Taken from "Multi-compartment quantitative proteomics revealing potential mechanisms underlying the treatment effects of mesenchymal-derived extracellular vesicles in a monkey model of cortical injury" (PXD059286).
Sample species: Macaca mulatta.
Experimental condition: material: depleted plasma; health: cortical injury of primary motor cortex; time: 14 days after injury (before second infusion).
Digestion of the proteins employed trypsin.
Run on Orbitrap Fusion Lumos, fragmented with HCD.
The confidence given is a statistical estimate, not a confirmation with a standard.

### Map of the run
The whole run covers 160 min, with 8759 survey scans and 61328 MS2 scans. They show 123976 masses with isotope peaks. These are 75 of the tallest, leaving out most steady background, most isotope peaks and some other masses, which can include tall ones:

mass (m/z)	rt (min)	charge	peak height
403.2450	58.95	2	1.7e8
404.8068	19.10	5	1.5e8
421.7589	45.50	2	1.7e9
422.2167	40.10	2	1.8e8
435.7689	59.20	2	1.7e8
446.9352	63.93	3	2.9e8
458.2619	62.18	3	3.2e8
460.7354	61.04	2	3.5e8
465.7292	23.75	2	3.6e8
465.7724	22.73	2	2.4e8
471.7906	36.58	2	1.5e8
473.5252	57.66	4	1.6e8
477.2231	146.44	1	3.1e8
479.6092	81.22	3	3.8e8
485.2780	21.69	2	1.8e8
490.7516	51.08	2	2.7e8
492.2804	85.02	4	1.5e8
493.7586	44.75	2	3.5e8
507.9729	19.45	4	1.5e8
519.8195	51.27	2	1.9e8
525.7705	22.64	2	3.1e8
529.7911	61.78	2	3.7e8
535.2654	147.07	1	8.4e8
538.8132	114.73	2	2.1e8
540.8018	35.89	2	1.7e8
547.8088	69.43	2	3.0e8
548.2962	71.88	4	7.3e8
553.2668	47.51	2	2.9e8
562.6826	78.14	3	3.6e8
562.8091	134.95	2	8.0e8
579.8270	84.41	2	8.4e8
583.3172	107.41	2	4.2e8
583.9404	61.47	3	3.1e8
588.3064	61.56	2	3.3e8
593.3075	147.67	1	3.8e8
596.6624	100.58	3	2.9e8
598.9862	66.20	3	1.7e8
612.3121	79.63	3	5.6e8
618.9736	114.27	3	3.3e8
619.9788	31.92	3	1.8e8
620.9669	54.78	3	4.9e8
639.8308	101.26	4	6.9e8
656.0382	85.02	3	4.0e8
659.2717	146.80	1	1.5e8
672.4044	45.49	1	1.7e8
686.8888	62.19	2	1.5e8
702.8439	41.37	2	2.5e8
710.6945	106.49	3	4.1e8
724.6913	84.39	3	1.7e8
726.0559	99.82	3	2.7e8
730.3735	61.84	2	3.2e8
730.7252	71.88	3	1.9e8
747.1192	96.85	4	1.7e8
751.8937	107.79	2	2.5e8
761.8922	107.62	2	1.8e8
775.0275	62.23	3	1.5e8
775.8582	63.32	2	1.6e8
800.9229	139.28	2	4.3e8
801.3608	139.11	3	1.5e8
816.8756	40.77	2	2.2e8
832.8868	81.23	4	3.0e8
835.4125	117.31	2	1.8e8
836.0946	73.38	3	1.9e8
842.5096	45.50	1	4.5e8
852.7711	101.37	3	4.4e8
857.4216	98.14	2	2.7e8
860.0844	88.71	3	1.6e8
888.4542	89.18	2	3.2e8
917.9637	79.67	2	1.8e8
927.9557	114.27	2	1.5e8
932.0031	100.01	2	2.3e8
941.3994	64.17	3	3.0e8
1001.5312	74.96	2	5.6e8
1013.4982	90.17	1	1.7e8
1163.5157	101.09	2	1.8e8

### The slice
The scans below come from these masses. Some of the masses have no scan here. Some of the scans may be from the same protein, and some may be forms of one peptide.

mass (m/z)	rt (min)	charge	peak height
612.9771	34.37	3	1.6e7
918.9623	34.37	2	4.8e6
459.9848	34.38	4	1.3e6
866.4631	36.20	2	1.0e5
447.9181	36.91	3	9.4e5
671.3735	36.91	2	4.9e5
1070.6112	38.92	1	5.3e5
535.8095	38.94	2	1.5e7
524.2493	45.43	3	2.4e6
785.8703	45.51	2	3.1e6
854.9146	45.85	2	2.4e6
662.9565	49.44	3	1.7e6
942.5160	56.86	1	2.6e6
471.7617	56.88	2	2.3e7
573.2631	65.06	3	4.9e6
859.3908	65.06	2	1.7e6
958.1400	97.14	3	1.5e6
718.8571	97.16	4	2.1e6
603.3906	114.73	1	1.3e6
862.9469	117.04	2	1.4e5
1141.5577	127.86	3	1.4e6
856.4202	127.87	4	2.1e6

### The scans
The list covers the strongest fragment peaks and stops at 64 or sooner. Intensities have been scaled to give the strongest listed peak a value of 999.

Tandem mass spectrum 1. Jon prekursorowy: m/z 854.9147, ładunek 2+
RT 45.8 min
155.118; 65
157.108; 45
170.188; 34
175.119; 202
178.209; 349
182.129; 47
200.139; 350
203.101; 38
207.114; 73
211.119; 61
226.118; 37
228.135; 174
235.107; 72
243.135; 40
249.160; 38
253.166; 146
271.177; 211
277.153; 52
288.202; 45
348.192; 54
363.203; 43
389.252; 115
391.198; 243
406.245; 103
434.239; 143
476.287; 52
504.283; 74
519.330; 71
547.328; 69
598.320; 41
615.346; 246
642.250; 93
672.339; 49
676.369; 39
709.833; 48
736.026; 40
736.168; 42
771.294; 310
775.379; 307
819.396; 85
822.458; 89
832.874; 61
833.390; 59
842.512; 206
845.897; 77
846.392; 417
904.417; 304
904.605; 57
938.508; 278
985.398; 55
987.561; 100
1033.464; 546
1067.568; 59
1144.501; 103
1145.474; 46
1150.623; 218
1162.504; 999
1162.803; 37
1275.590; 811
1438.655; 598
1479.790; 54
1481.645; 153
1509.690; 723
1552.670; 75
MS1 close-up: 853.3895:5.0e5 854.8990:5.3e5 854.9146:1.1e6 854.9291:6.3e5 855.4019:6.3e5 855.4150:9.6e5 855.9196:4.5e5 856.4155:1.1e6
Possible peptides:
  AKAYLEEEC[Carbamidomethyl]PETLR, 0.99
Protein: Zinc-alpha-2-glycoprotein (AZGP1, F6YWS9)
Annotation: y1-18 157.108; y1 175.119; b2-18 182.129; b2 200.139; int. AY-28 207.114; int. AY 235.107; int. LE 243.135; int. YL-28 249.160; b3-18 253.166; b3 271.177; int. YL 277.153; y2 288.202; int. AYL 348.192; int. KAY 363.203; y3 389.252; a4 406.245; b4 434.239; int. KAYL 476.287; a5 519.330; b5 547.328; y5-17 598.320; y5 615.346; b6 676.369; y6 775.379; y13^2 819.396; y7 904.417; y8 1033.464; y9-18 1144.501; y9-17 1145.474; y9 1162.504; y10 1275.590; y11 1438.655; y12 1509.690
Likely interfering peptide: RAPQTGIVDEC[Carbamidomethyl]C[Carbamidomethyl]FR/2 at m/z 854.90, with y4 642.250; y5 771.294; b9 938.508; y12 1481.645

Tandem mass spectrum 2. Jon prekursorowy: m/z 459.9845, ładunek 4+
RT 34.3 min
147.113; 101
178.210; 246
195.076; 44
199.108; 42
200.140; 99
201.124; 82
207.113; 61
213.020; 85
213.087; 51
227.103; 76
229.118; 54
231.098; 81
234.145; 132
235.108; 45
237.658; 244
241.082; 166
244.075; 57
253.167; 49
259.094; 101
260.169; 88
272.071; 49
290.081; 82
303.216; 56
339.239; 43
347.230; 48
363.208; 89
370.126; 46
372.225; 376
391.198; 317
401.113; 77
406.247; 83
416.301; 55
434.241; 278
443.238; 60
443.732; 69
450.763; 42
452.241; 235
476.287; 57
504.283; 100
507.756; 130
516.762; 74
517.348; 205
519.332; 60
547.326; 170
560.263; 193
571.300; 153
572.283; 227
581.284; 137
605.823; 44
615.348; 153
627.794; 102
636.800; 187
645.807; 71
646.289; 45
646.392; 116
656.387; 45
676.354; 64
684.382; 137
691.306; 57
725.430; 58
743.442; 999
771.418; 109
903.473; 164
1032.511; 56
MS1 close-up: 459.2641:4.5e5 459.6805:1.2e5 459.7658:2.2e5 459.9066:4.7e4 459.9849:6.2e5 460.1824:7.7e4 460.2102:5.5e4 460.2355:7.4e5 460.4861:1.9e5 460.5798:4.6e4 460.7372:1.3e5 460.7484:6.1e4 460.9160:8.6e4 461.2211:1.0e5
Against scan 1, the neutral mass is about 128.09 Da heavier. The peaks in common include scan 1's b2, b4 and b5. Moved by the same mass: that scan's y1 to 303.216 (y2 here), y2 to 416.301 (y3 here), y3 to 517.348 (y4 here), y5 to 743.442 (y6 here), y6 to 903.473 (y7 here).
Possible peptides:
  AKAYLEEEC[Carbamidomethyl]PETLRK, 0.99
Protein: Zinc-alpha-2-glycoprotein (AZGP1, F6YWS9)
Annotation: y1 147.113; int. PE-28 199.108; b2 200.140; int. AY-28 207.113; int. ET-18 213.087; int. PE 227.103; int. ET 231.098; int. AY 235.108; int. EE-18 241.082; b3-18 253.167; int. EE 259.094; int. EC[Carbamidomethyl]-18 272.071; int. EC[Carbamidomethyl] 290.081; y2 303.216; y6^2 372.225; a4 406.247; y3 416.301; b4 434.241; y7-18^2 443.238; y7-17^2 443.732; y7^2 452.241; int. KAYL 476.287; y8-18^2 507.756; y8^2 516.762; y4 517.348; a5 519.332; b5 547.326; y9-18^2 572.283; y9^2 581.284; y10-18^2 636.800; y10^2 645.807; y5 646.392; y6-18 725.430; y6 743.442; y7 903.473; y8 1032.511

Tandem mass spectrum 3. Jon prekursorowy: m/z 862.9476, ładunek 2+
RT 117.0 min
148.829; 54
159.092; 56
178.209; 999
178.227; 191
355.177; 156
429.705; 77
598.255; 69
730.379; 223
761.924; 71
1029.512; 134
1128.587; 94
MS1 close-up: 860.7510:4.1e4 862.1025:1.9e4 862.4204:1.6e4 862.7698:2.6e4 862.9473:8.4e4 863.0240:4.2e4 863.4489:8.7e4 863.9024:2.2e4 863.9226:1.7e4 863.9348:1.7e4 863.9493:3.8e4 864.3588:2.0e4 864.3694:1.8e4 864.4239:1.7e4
Possible peptides:
  EIPAWVALDPAAQN[Deamidated]TK, 0.50
  EIPAWVALDPAAQ[Deamidated]NTK, 0.10
Positional isomers that this scan does not fully resolve.
Protein: Zinc-alpha-2-glycoprotein (AZGP1, F6YWS9), if the peptide is right
Annotation (top candidate): imm(W) 159.092; int. PAW 355.177; y7 730.379; y10 1029.512; y11 1128.587

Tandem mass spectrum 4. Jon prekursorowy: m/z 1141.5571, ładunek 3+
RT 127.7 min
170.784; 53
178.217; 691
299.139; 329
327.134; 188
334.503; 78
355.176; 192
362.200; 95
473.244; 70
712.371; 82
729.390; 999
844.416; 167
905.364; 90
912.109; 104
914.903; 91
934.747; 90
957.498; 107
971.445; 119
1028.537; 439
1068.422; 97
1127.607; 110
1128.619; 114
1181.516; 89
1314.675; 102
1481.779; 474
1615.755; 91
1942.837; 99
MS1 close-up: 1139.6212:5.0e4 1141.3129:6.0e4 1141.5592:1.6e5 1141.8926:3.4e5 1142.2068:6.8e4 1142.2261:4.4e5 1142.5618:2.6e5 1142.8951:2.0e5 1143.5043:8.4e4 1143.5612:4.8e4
Possible peptides:
  YYYDGKDYIEFNKEIPAWVALDPAAQNTK, 0.90
Protein: Zinc-alpha-2-glycoprotein (AZGP1, F6YWS9)
Annotation: a2 299.139; b2 327.134; int. PAW 355.176; y3 362.200; y7-17 712.371; y7 729.390; y8 844.416; b7 905.364; b14^2 914.903; y9 957.498; b15^2 971.445; y10 1028.537; b8 1068.422; y11 1127.607; y11 iso1 1128.619; b9 1181.516; y14 1481.779

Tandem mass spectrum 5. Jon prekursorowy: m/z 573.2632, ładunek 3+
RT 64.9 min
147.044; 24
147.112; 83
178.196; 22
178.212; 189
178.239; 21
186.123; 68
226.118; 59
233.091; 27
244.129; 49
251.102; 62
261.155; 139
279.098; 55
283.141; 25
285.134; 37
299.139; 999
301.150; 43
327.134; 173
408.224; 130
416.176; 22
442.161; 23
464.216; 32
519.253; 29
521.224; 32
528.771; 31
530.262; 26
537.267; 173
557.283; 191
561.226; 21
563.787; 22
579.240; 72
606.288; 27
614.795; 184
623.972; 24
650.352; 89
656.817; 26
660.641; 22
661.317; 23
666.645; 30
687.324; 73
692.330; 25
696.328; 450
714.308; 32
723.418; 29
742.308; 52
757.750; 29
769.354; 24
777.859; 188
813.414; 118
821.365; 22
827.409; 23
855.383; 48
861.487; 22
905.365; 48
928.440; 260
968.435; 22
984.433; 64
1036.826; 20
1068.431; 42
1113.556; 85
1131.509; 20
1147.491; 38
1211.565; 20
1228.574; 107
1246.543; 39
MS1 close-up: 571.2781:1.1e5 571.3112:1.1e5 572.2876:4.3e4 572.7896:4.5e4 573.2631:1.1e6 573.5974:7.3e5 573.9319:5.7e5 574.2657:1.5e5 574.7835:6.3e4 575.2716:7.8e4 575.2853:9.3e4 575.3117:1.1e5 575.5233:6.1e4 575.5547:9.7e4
Relative to scan 4, this peptide measures about 1704.88 Da lighter. The peaks in common include scan 4's b2, b7 and b8.
Possible peptides:
  YYYDGKDYIEFNK, 0.99
Protein: Zinc-alpha-2-glycoprotein (AZGP1, F6YWS9)
Annotation: y1 147.112; int. GK 186.123; y2-17 244.129; int. YD-28 251.102; y2 261.155; int. YD 279.098; a2 299.139; int. DGK 301.150; b2 327.134; y3 408.224; int. DGKD 416.176; int. YYD 442.161; int. YDGK 464.216; y4-18 519.253; int. DYIE 521.224; y8^2 528.771; y4 537.267; y9^2 557.283; y10-17^2 606.288; y10^2 614.795; y5 650.352; y11-18^2 687.324; y11^2 696.328; y12^2 777.859; y6 813.414; b7 905.365; y7 928.440; b8 1068.431; y9 1113.556; y10-17 1211.565; y10 1228.574

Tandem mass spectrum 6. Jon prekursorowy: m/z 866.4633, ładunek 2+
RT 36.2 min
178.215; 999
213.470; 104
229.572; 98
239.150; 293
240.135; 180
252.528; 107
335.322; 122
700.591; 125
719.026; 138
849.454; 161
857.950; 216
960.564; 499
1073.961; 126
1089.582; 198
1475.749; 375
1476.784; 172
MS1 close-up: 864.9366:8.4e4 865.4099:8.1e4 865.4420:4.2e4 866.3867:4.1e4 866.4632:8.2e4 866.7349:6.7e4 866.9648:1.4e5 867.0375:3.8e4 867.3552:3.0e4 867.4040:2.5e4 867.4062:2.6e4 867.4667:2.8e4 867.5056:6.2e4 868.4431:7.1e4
Possible peptides:
  QKWEAEPVYVQRAK, 0.60
Protein: Zinc-alpha-2-glycoprotein (AZGP1, F6YWS9), if the peptide is right
Annotation: b2-18 239.150; b2-17 240.135; parent-17^2 857.950; y8 960.564; y12 1475.749

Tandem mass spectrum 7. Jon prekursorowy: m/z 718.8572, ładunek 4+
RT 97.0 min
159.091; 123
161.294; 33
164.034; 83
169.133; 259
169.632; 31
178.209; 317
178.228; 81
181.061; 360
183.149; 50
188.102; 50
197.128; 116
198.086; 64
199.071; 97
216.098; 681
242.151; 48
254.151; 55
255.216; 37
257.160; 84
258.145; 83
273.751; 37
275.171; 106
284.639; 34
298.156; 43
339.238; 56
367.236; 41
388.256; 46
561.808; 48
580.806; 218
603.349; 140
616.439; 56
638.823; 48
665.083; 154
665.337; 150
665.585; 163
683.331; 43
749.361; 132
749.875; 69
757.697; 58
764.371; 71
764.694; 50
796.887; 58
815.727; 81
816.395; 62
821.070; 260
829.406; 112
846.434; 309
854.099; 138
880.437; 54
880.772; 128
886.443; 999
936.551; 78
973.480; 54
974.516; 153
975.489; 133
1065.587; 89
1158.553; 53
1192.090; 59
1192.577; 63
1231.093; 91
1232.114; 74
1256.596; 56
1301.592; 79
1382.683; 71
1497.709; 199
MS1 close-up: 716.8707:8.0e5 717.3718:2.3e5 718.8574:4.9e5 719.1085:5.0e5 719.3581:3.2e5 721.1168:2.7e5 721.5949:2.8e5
Possible peptides:
  SQPVGLWRQVEGMEDWKQDSQLQK, 0.90
Protein: Zinc-alpha-2-glycoprotein (AZGP1, F6YWS9)
Annotation: imm(W) 159.091; int. PV-28 169.133; a2 188.102; int. PV 197.128; b2-18 198.086; b2-17 199.071; b2 216.098; int. QL 242.151; int. PVG 254.151; y2-18 257.160; y2-17 258.145; y2 275.171; int. PVGL 367.236; y3 388.256; y9^2 580.806; y5 603.349; y22^4 665.083; y22^4 iso1 665.337; y22^4 iso2 665.585; y18^3 764.371; y20^3 821.070; y7-17 829.406; y7 846.434; y21^3 854.099; y22^3 886.443; y8 974.516; y20^2 1231.093

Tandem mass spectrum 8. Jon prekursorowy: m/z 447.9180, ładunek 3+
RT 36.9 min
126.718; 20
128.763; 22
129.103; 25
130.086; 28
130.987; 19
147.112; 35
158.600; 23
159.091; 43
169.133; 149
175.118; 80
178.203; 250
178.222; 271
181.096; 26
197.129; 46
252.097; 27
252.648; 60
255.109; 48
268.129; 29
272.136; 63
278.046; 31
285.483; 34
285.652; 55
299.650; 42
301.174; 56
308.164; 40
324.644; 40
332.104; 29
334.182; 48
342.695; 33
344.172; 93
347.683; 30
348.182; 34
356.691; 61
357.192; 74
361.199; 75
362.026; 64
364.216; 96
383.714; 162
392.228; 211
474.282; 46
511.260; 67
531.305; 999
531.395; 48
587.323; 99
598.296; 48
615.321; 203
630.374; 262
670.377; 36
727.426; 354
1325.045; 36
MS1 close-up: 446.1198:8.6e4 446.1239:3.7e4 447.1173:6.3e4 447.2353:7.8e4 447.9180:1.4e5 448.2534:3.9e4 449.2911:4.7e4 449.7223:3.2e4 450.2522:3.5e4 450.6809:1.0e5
Possible peptides:
  DRKSQPVGLWR, 0.99
Protein: Zinc-alpha-2-glycoprotein (AZGP1, F6YWS9)
Annotation: imm(W) 159.091; int. PV-28 169.133; y1 175.118; int. PV 197.129; b2-17 255.109; b2 272.136; b5-17^2 299.650; b5^2 308.164; y2-17 344.172; b6-18^2 347.683; b6-17^2 348.182; b6^2 356.691; int. GLW 357.192; y2 361.199; y6^2 364.216; y3 474.282; y4 531.305; a5 587.323; b5-17 598.296; b5 615.321; y5 630.374; y6 727.426

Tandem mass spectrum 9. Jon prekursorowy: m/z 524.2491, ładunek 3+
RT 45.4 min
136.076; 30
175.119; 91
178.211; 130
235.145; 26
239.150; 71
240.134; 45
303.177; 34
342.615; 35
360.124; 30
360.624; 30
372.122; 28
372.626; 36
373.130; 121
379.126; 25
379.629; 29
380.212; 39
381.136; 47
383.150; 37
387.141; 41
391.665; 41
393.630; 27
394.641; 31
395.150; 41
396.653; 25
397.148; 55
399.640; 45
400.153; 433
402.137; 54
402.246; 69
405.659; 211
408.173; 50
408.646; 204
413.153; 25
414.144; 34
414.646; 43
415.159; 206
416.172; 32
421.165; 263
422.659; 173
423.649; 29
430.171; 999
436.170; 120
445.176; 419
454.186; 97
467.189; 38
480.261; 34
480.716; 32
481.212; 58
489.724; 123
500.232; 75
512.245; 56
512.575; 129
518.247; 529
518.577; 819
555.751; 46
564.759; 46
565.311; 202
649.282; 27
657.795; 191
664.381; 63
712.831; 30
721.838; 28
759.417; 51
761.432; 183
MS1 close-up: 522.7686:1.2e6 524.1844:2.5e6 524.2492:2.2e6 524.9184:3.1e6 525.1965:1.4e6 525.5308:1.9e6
Possible peptides:
  QKWEAEPVYVQR with a calcium ion in place of two protons (+37.947 Da) (unlocalised), 0.90
Protein: Zinc-alpha-2-glycoprotein (AZGP1, F6YWS9)
Annotation: imm(Y) 136.076; y1 175.119; b2-18 239.150; b2-17 240.134; y2 303.177; b6-18^2 396.653; b6-17^2 397.148; y3 402.246; b6^2 405.659; b7-18^2 445.176; b7^2 454.186; y8^2 500.232; parent-18^3 518.247; parent-17^3 518.577; y9-18^2 555.751; y9^2 564.759; y4 565.311; y10-17^2 649.282; y10^2 657.795; y5 664.381; y11-18^2 712.831; y11^2 721.838; y6 761.432

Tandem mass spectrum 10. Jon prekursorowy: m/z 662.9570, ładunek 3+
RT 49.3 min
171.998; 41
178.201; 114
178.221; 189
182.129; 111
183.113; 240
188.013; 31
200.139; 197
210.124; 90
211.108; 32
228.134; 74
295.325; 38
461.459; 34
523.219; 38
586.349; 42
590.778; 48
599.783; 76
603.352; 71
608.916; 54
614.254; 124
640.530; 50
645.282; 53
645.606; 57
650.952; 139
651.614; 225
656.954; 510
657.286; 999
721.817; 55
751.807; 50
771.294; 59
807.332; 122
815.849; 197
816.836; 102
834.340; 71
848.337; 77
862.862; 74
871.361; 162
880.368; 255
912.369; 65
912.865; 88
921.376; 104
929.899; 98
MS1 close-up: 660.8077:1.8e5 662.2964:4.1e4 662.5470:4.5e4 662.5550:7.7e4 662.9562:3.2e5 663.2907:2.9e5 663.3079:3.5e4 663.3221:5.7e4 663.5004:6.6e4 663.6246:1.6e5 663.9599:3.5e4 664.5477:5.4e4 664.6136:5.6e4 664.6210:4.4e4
Possible peptides:
  QVEGMEDWKQDSQLQK and a calcium ion in place of two protons (+37.947 Da), position not fixed by the fragments, 0.40
Protein: Zinc-alpha-2-glycoprotein (AZGP1, F6YWS9), if the peptide is right
Annotation: a2 200.139; b2-18 210.124; b2-17 211.108; b2 228.134; y9-18^2 590.778; y9^2 599.783; y5 603.352; parent-18^3 656.954; y10^2 657.286; y11^2 721.817; b7-18 771.294; y13-17^2 807.332; y13^2 815.849; b14-17^2 848.337; y14-18^2 871.361; y14^2 880.368; b15-17^2 912.369; b15-17^2 iso1 912.865; y15-17^2 921.376; y15^2 929.899

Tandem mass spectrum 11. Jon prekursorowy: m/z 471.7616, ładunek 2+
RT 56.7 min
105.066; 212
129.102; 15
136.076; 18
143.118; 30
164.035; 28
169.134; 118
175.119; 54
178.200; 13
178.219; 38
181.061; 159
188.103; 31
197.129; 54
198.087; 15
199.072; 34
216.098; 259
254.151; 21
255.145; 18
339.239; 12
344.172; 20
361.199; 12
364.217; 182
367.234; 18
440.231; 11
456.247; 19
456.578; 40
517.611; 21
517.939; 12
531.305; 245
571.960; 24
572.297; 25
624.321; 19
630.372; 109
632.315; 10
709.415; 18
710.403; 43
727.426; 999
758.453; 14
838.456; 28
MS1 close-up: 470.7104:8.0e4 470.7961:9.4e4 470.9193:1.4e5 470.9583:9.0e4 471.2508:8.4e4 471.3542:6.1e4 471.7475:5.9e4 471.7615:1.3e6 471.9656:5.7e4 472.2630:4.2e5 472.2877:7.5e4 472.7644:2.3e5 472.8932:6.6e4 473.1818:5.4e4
Compared with scan 8, the neutral mass is about 399.22 Da lighter. The peaks in common include that scan's y1, y2, y4, y5, y6 and y6^2. Shifted by that mass: scan 8's b5 to 216.098 (b2 here).
Possible peptides:
  SQPVGLWR, 0.99
Protein: Zinc-alpha-2-glycoprotein (AZGP1, F6YWS9)
Annotation: int. PV-28 169.134; y1 175.119; a2 188.103; int. PV 197.129; b2-18 198.087; b2-17 199.072; b2 216.098; int. PVG 254.151; y2-17 344.172; y2 361.199; y6^2 364.217; int. PVGL 367.234; y4 531.305; y5 630.372; y6-17 710.403; y6 727.426; y7-17 838.456

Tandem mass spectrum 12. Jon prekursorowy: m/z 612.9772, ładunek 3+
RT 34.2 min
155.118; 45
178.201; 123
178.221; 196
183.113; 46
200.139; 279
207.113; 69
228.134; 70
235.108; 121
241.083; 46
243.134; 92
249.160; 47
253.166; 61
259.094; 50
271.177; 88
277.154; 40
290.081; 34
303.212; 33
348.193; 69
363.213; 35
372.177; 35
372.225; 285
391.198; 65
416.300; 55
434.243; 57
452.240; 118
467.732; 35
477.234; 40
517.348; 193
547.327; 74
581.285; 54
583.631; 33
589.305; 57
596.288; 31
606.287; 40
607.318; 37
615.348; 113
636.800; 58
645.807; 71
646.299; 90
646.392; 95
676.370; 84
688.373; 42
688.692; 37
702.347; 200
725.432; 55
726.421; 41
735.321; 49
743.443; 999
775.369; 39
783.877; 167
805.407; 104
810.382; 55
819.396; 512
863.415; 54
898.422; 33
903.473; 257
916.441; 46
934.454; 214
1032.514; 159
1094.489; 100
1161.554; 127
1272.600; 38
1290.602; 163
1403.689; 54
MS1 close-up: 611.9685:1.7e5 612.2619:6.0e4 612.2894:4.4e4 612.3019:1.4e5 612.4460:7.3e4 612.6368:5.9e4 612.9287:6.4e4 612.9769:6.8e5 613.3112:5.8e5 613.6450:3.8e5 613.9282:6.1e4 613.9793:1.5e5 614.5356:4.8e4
Same neutral mass as scan 2, at another charge and at about the same time. Shared peaks include scan 2's y5, y6, y6^2, y7, y7^2, y8, y9^2 and y10^2.
Possible peptides:
  AKAYLEEEC[Carbamidomethyl]PETLRK, 0.99
Protein: Zinc-alpha-2-glycoprotein (AZGP1, F6YWS9)
Annotation: b2-17 183.113; b2 200.139; int. AY-28 207.113; int. AY 235.108; int. EE-18 241.083; int. LE 243.134; int. YL-28 249.160; b3-18 253.166; int. EE 259.094; b3 271.177; int. YL 277.154; int. EC[Carbamidomethyl] 290.081; y2 303.212; int. AYL 348.193; int. LEE 372.177; y6^2 372.225; y3 416.300; b4 434.243; y7^2 452.240; b8^2 467.732; int. AYLE 477.234; y4 517.348; b5 547.327; y9^2 581.285; y10-18^2 636.800; y10^2 645.807; y5 646.392; b6 676.370; y11^2 702.347; y6-18 725.432; y6-17 726.421; y6 743.443; y12-17^2 775.369; y12^2 783.877; b7 805.407; y13-18^2 810.382; y13^2 819.396; y7 903.473; b8-18 916.441; b8 934.454; y8 1032.514; b9 1094.489; y9 1161.554; y10-18 1272.600; y10 1290.602; y11 1403.689

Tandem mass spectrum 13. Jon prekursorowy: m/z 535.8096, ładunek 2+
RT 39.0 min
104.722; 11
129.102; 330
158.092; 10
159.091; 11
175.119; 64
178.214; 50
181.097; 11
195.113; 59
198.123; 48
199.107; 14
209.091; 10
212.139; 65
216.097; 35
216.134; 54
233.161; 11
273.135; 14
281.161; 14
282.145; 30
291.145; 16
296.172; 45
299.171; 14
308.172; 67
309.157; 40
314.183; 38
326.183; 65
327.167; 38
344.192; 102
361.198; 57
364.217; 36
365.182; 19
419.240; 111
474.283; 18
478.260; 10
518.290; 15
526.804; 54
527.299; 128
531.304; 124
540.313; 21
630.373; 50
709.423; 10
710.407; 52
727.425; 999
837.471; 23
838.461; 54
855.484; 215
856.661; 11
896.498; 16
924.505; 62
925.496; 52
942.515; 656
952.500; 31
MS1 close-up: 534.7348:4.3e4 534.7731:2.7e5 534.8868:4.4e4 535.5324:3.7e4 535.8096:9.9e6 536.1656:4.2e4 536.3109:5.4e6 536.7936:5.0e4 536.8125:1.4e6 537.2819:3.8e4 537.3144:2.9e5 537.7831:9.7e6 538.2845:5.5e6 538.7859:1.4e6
Against scan 11, this peptide measures about 128.10 Da heavier. The peaks in common include that scan's y1, y2, y4, y5, y6 and y6^2. Moved by the same mass: that scan's b2 to 344.192 (b3 here).
Possible peptides:
  KSQPVGLWR, 0.99
Protein: Zinc-alpha-2-glycoprotein (AZGP1, F6YWS9)
Annotation: y1-17 158.092; imm(W) 159.091; y1 175.119; b2-18 198.123; b2-17 199.107; int. SQ 216.097; b2 216.134; b6^2 299.171; b3-18 326.183; b3-17 327.167; b3 344.192; y2 361.198; y6^2 364.217; y3 474.283; parent-18^2 526.804; parent-17^2 527.299; y4 531.304; b5 540.313; y5 630.373; y6 727.425; y7-17 838.461; y7 855.484; b8 896.498; y8-18 924.505; y8-17 925.496; y8 942.515

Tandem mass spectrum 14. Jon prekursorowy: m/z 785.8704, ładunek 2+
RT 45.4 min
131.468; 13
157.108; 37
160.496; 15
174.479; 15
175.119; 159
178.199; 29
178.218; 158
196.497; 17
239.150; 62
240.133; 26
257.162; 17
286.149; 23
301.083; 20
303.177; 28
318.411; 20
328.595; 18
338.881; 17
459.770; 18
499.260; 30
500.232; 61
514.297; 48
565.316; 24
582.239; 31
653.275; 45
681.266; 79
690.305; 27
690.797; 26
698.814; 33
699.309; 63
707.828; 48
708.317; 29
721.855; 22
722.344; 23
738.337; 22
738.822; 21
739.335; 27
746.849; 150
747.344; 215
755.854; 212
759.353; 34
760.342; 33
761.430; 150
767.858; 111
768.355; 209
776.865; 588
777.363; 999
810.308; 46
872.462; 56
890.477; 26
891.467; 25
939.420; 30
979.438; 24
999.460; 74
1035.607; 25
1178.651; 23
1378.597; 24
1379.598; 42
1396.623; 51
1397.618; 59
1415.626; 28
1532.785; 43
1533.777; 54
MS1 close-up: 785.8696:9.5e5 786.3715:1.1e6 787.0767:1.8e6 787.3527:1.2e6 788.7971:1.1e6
Possible peptides: unknown

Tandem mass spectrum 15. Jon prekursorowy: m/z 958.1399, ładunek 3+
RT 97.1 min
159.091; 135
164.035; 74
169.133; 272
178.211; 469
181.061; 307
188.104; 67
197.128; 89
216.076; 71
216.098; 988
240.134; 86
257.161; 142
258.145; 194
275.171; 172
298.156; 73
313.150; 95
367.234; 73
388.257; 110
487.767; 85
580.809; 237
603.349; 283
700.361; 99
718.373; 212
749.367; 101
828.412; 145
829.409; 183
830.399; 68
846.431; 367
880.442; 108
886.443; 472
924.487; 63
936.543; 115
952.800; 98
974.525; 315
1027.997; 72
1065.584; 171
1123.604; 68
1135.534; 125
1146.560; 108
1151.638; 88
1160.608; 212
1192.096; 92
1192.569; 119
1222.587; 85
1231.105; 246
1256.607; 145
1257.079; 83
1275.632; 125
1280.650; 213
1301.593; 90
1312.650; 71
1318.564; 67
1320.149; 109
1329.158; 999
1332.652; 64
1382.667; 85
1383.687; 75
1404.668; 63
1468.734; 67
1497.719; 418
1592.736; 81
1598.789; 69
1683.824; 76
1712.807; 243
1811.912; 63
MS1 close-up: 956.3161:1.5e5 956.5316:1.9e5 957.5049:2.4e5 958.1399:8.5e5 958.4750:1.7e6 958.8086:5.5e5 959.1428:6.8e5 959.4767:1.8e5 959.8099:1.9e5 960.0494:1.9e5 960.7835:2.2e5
Same neutral mass as scan 7, at another charge and at about the same time. The peaks in common include that scan's y2, y3, y5, y7, y8, y9^2, y20^2 and y22^3.
Possible peptides:
  SQPVGLWRQVEGMEDWKQDSQLQK, 0.99
Protein: Zinc-alpha-2-glycoprotein (AZGP1, F6YWS9)
Annotation: imm(W) 159.091; int. PV-28 169.133; a2 188.104; int. PV 197.128; b2 216.098; y2-18 257.161; y2-17 258.145; y2 275.171; b3 313.150; int. PVGL 367.234; y3 388.257; y8^2 487.767; y9^2 580.809; y5 603.349; y6-18 700.361; y6 718.373; y7-18 828.412; y7-17 829.409; y7 846.431; y22^3 886.443; y8 974.525; b19^2 1135.534; b10 1151.638; y9 1160.608; y20-17^2 1222.587; y20^2 1231.105; y10 1275.632; y22-18^2 1320.149; y22^2 1329.158; y11 1404.668; b13 1468.734; y13 1592.736; b15 1712.807

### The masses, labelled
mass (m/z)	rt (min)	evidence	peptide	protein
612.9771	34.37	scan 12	AKAYLEEEC[Carbamidomethyl]PETLRK	AZGP1
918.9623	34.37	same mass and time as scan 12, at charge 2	AKAYLEEEC[Carbamidomethyl]PETLRK	AZGP1
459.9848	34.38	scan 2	AKAYLEEEC[Carbamidomethyl]PETLRK	AZGP1
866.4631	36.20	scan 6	QKWEAEPVYVQRAK (uncertain)	AZGP1, if the peptide is right
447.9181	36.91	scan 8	DRKSQPVGLWR	AZGP1
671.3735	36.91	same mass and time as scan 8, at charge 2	DRKSQPVGLWR	AZGP1
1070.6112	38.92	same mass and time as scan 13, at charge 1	KSQPVGLWR	AZGP1
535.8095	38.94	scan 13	KSQPVGLWR	AZGP1
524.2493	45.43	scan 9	QKWEAEPVYVQR with a calcium ion in place of two protons (+37.947 Da) (unlocalised)	AZGP1
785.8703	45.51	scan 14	unlabelled	-
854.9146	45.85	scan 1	AKAYLEEEC[Carbamidomethyl]PETLR	AZGP1
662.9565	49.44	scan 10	QVEGMEDWKQDSQLQK, carrying a calcium ion in place of two protons (+37.947 Da) at an undetermined site (only a guess)	AZGP1, if the peptide is right
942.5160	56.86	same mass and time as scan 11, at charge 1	SQPVGLWR	AZGP1
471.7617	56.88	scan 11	SQPVGLWR	AZGP1
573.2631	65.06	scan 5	YYYDGKDYIEFNK	AZGP1
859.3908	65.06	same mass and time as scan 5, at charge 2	YYYDGKDYIEFNK	AZGP1
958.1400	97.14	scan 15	SQPVGLWRQVEGMEDWKQDSQLQK	AZGP1
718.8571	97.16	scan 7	SQPVGLWRQVEGMEDWKQDSQLQK	AZGP1
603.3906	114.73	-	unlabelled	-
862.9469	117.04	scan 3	EIPAWVALDPAAQN[Deamidated]TK (only a guess)	AZGP1, if the peptide is right
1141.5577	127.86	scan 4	YYYDGKDYIEFNKEIPAWVALDPAAQNTK	AZGP1
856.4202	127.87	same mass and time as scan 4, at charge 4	YYYDGKDYIEFNKEIPAWVALDPAAQNTK	AZGP1

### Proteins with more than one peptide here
- Scans 1, 2, 4, 5, 7, 8, 9, 11, 12, 13 and 15: 9 peptides of Zinc-alpha-2-glycoprotein (AZGP1, F6YWS9). These scans cover residues 65-91 and 137-192 of its 322 residues. Scans 3, 6 and 10 may belong here too.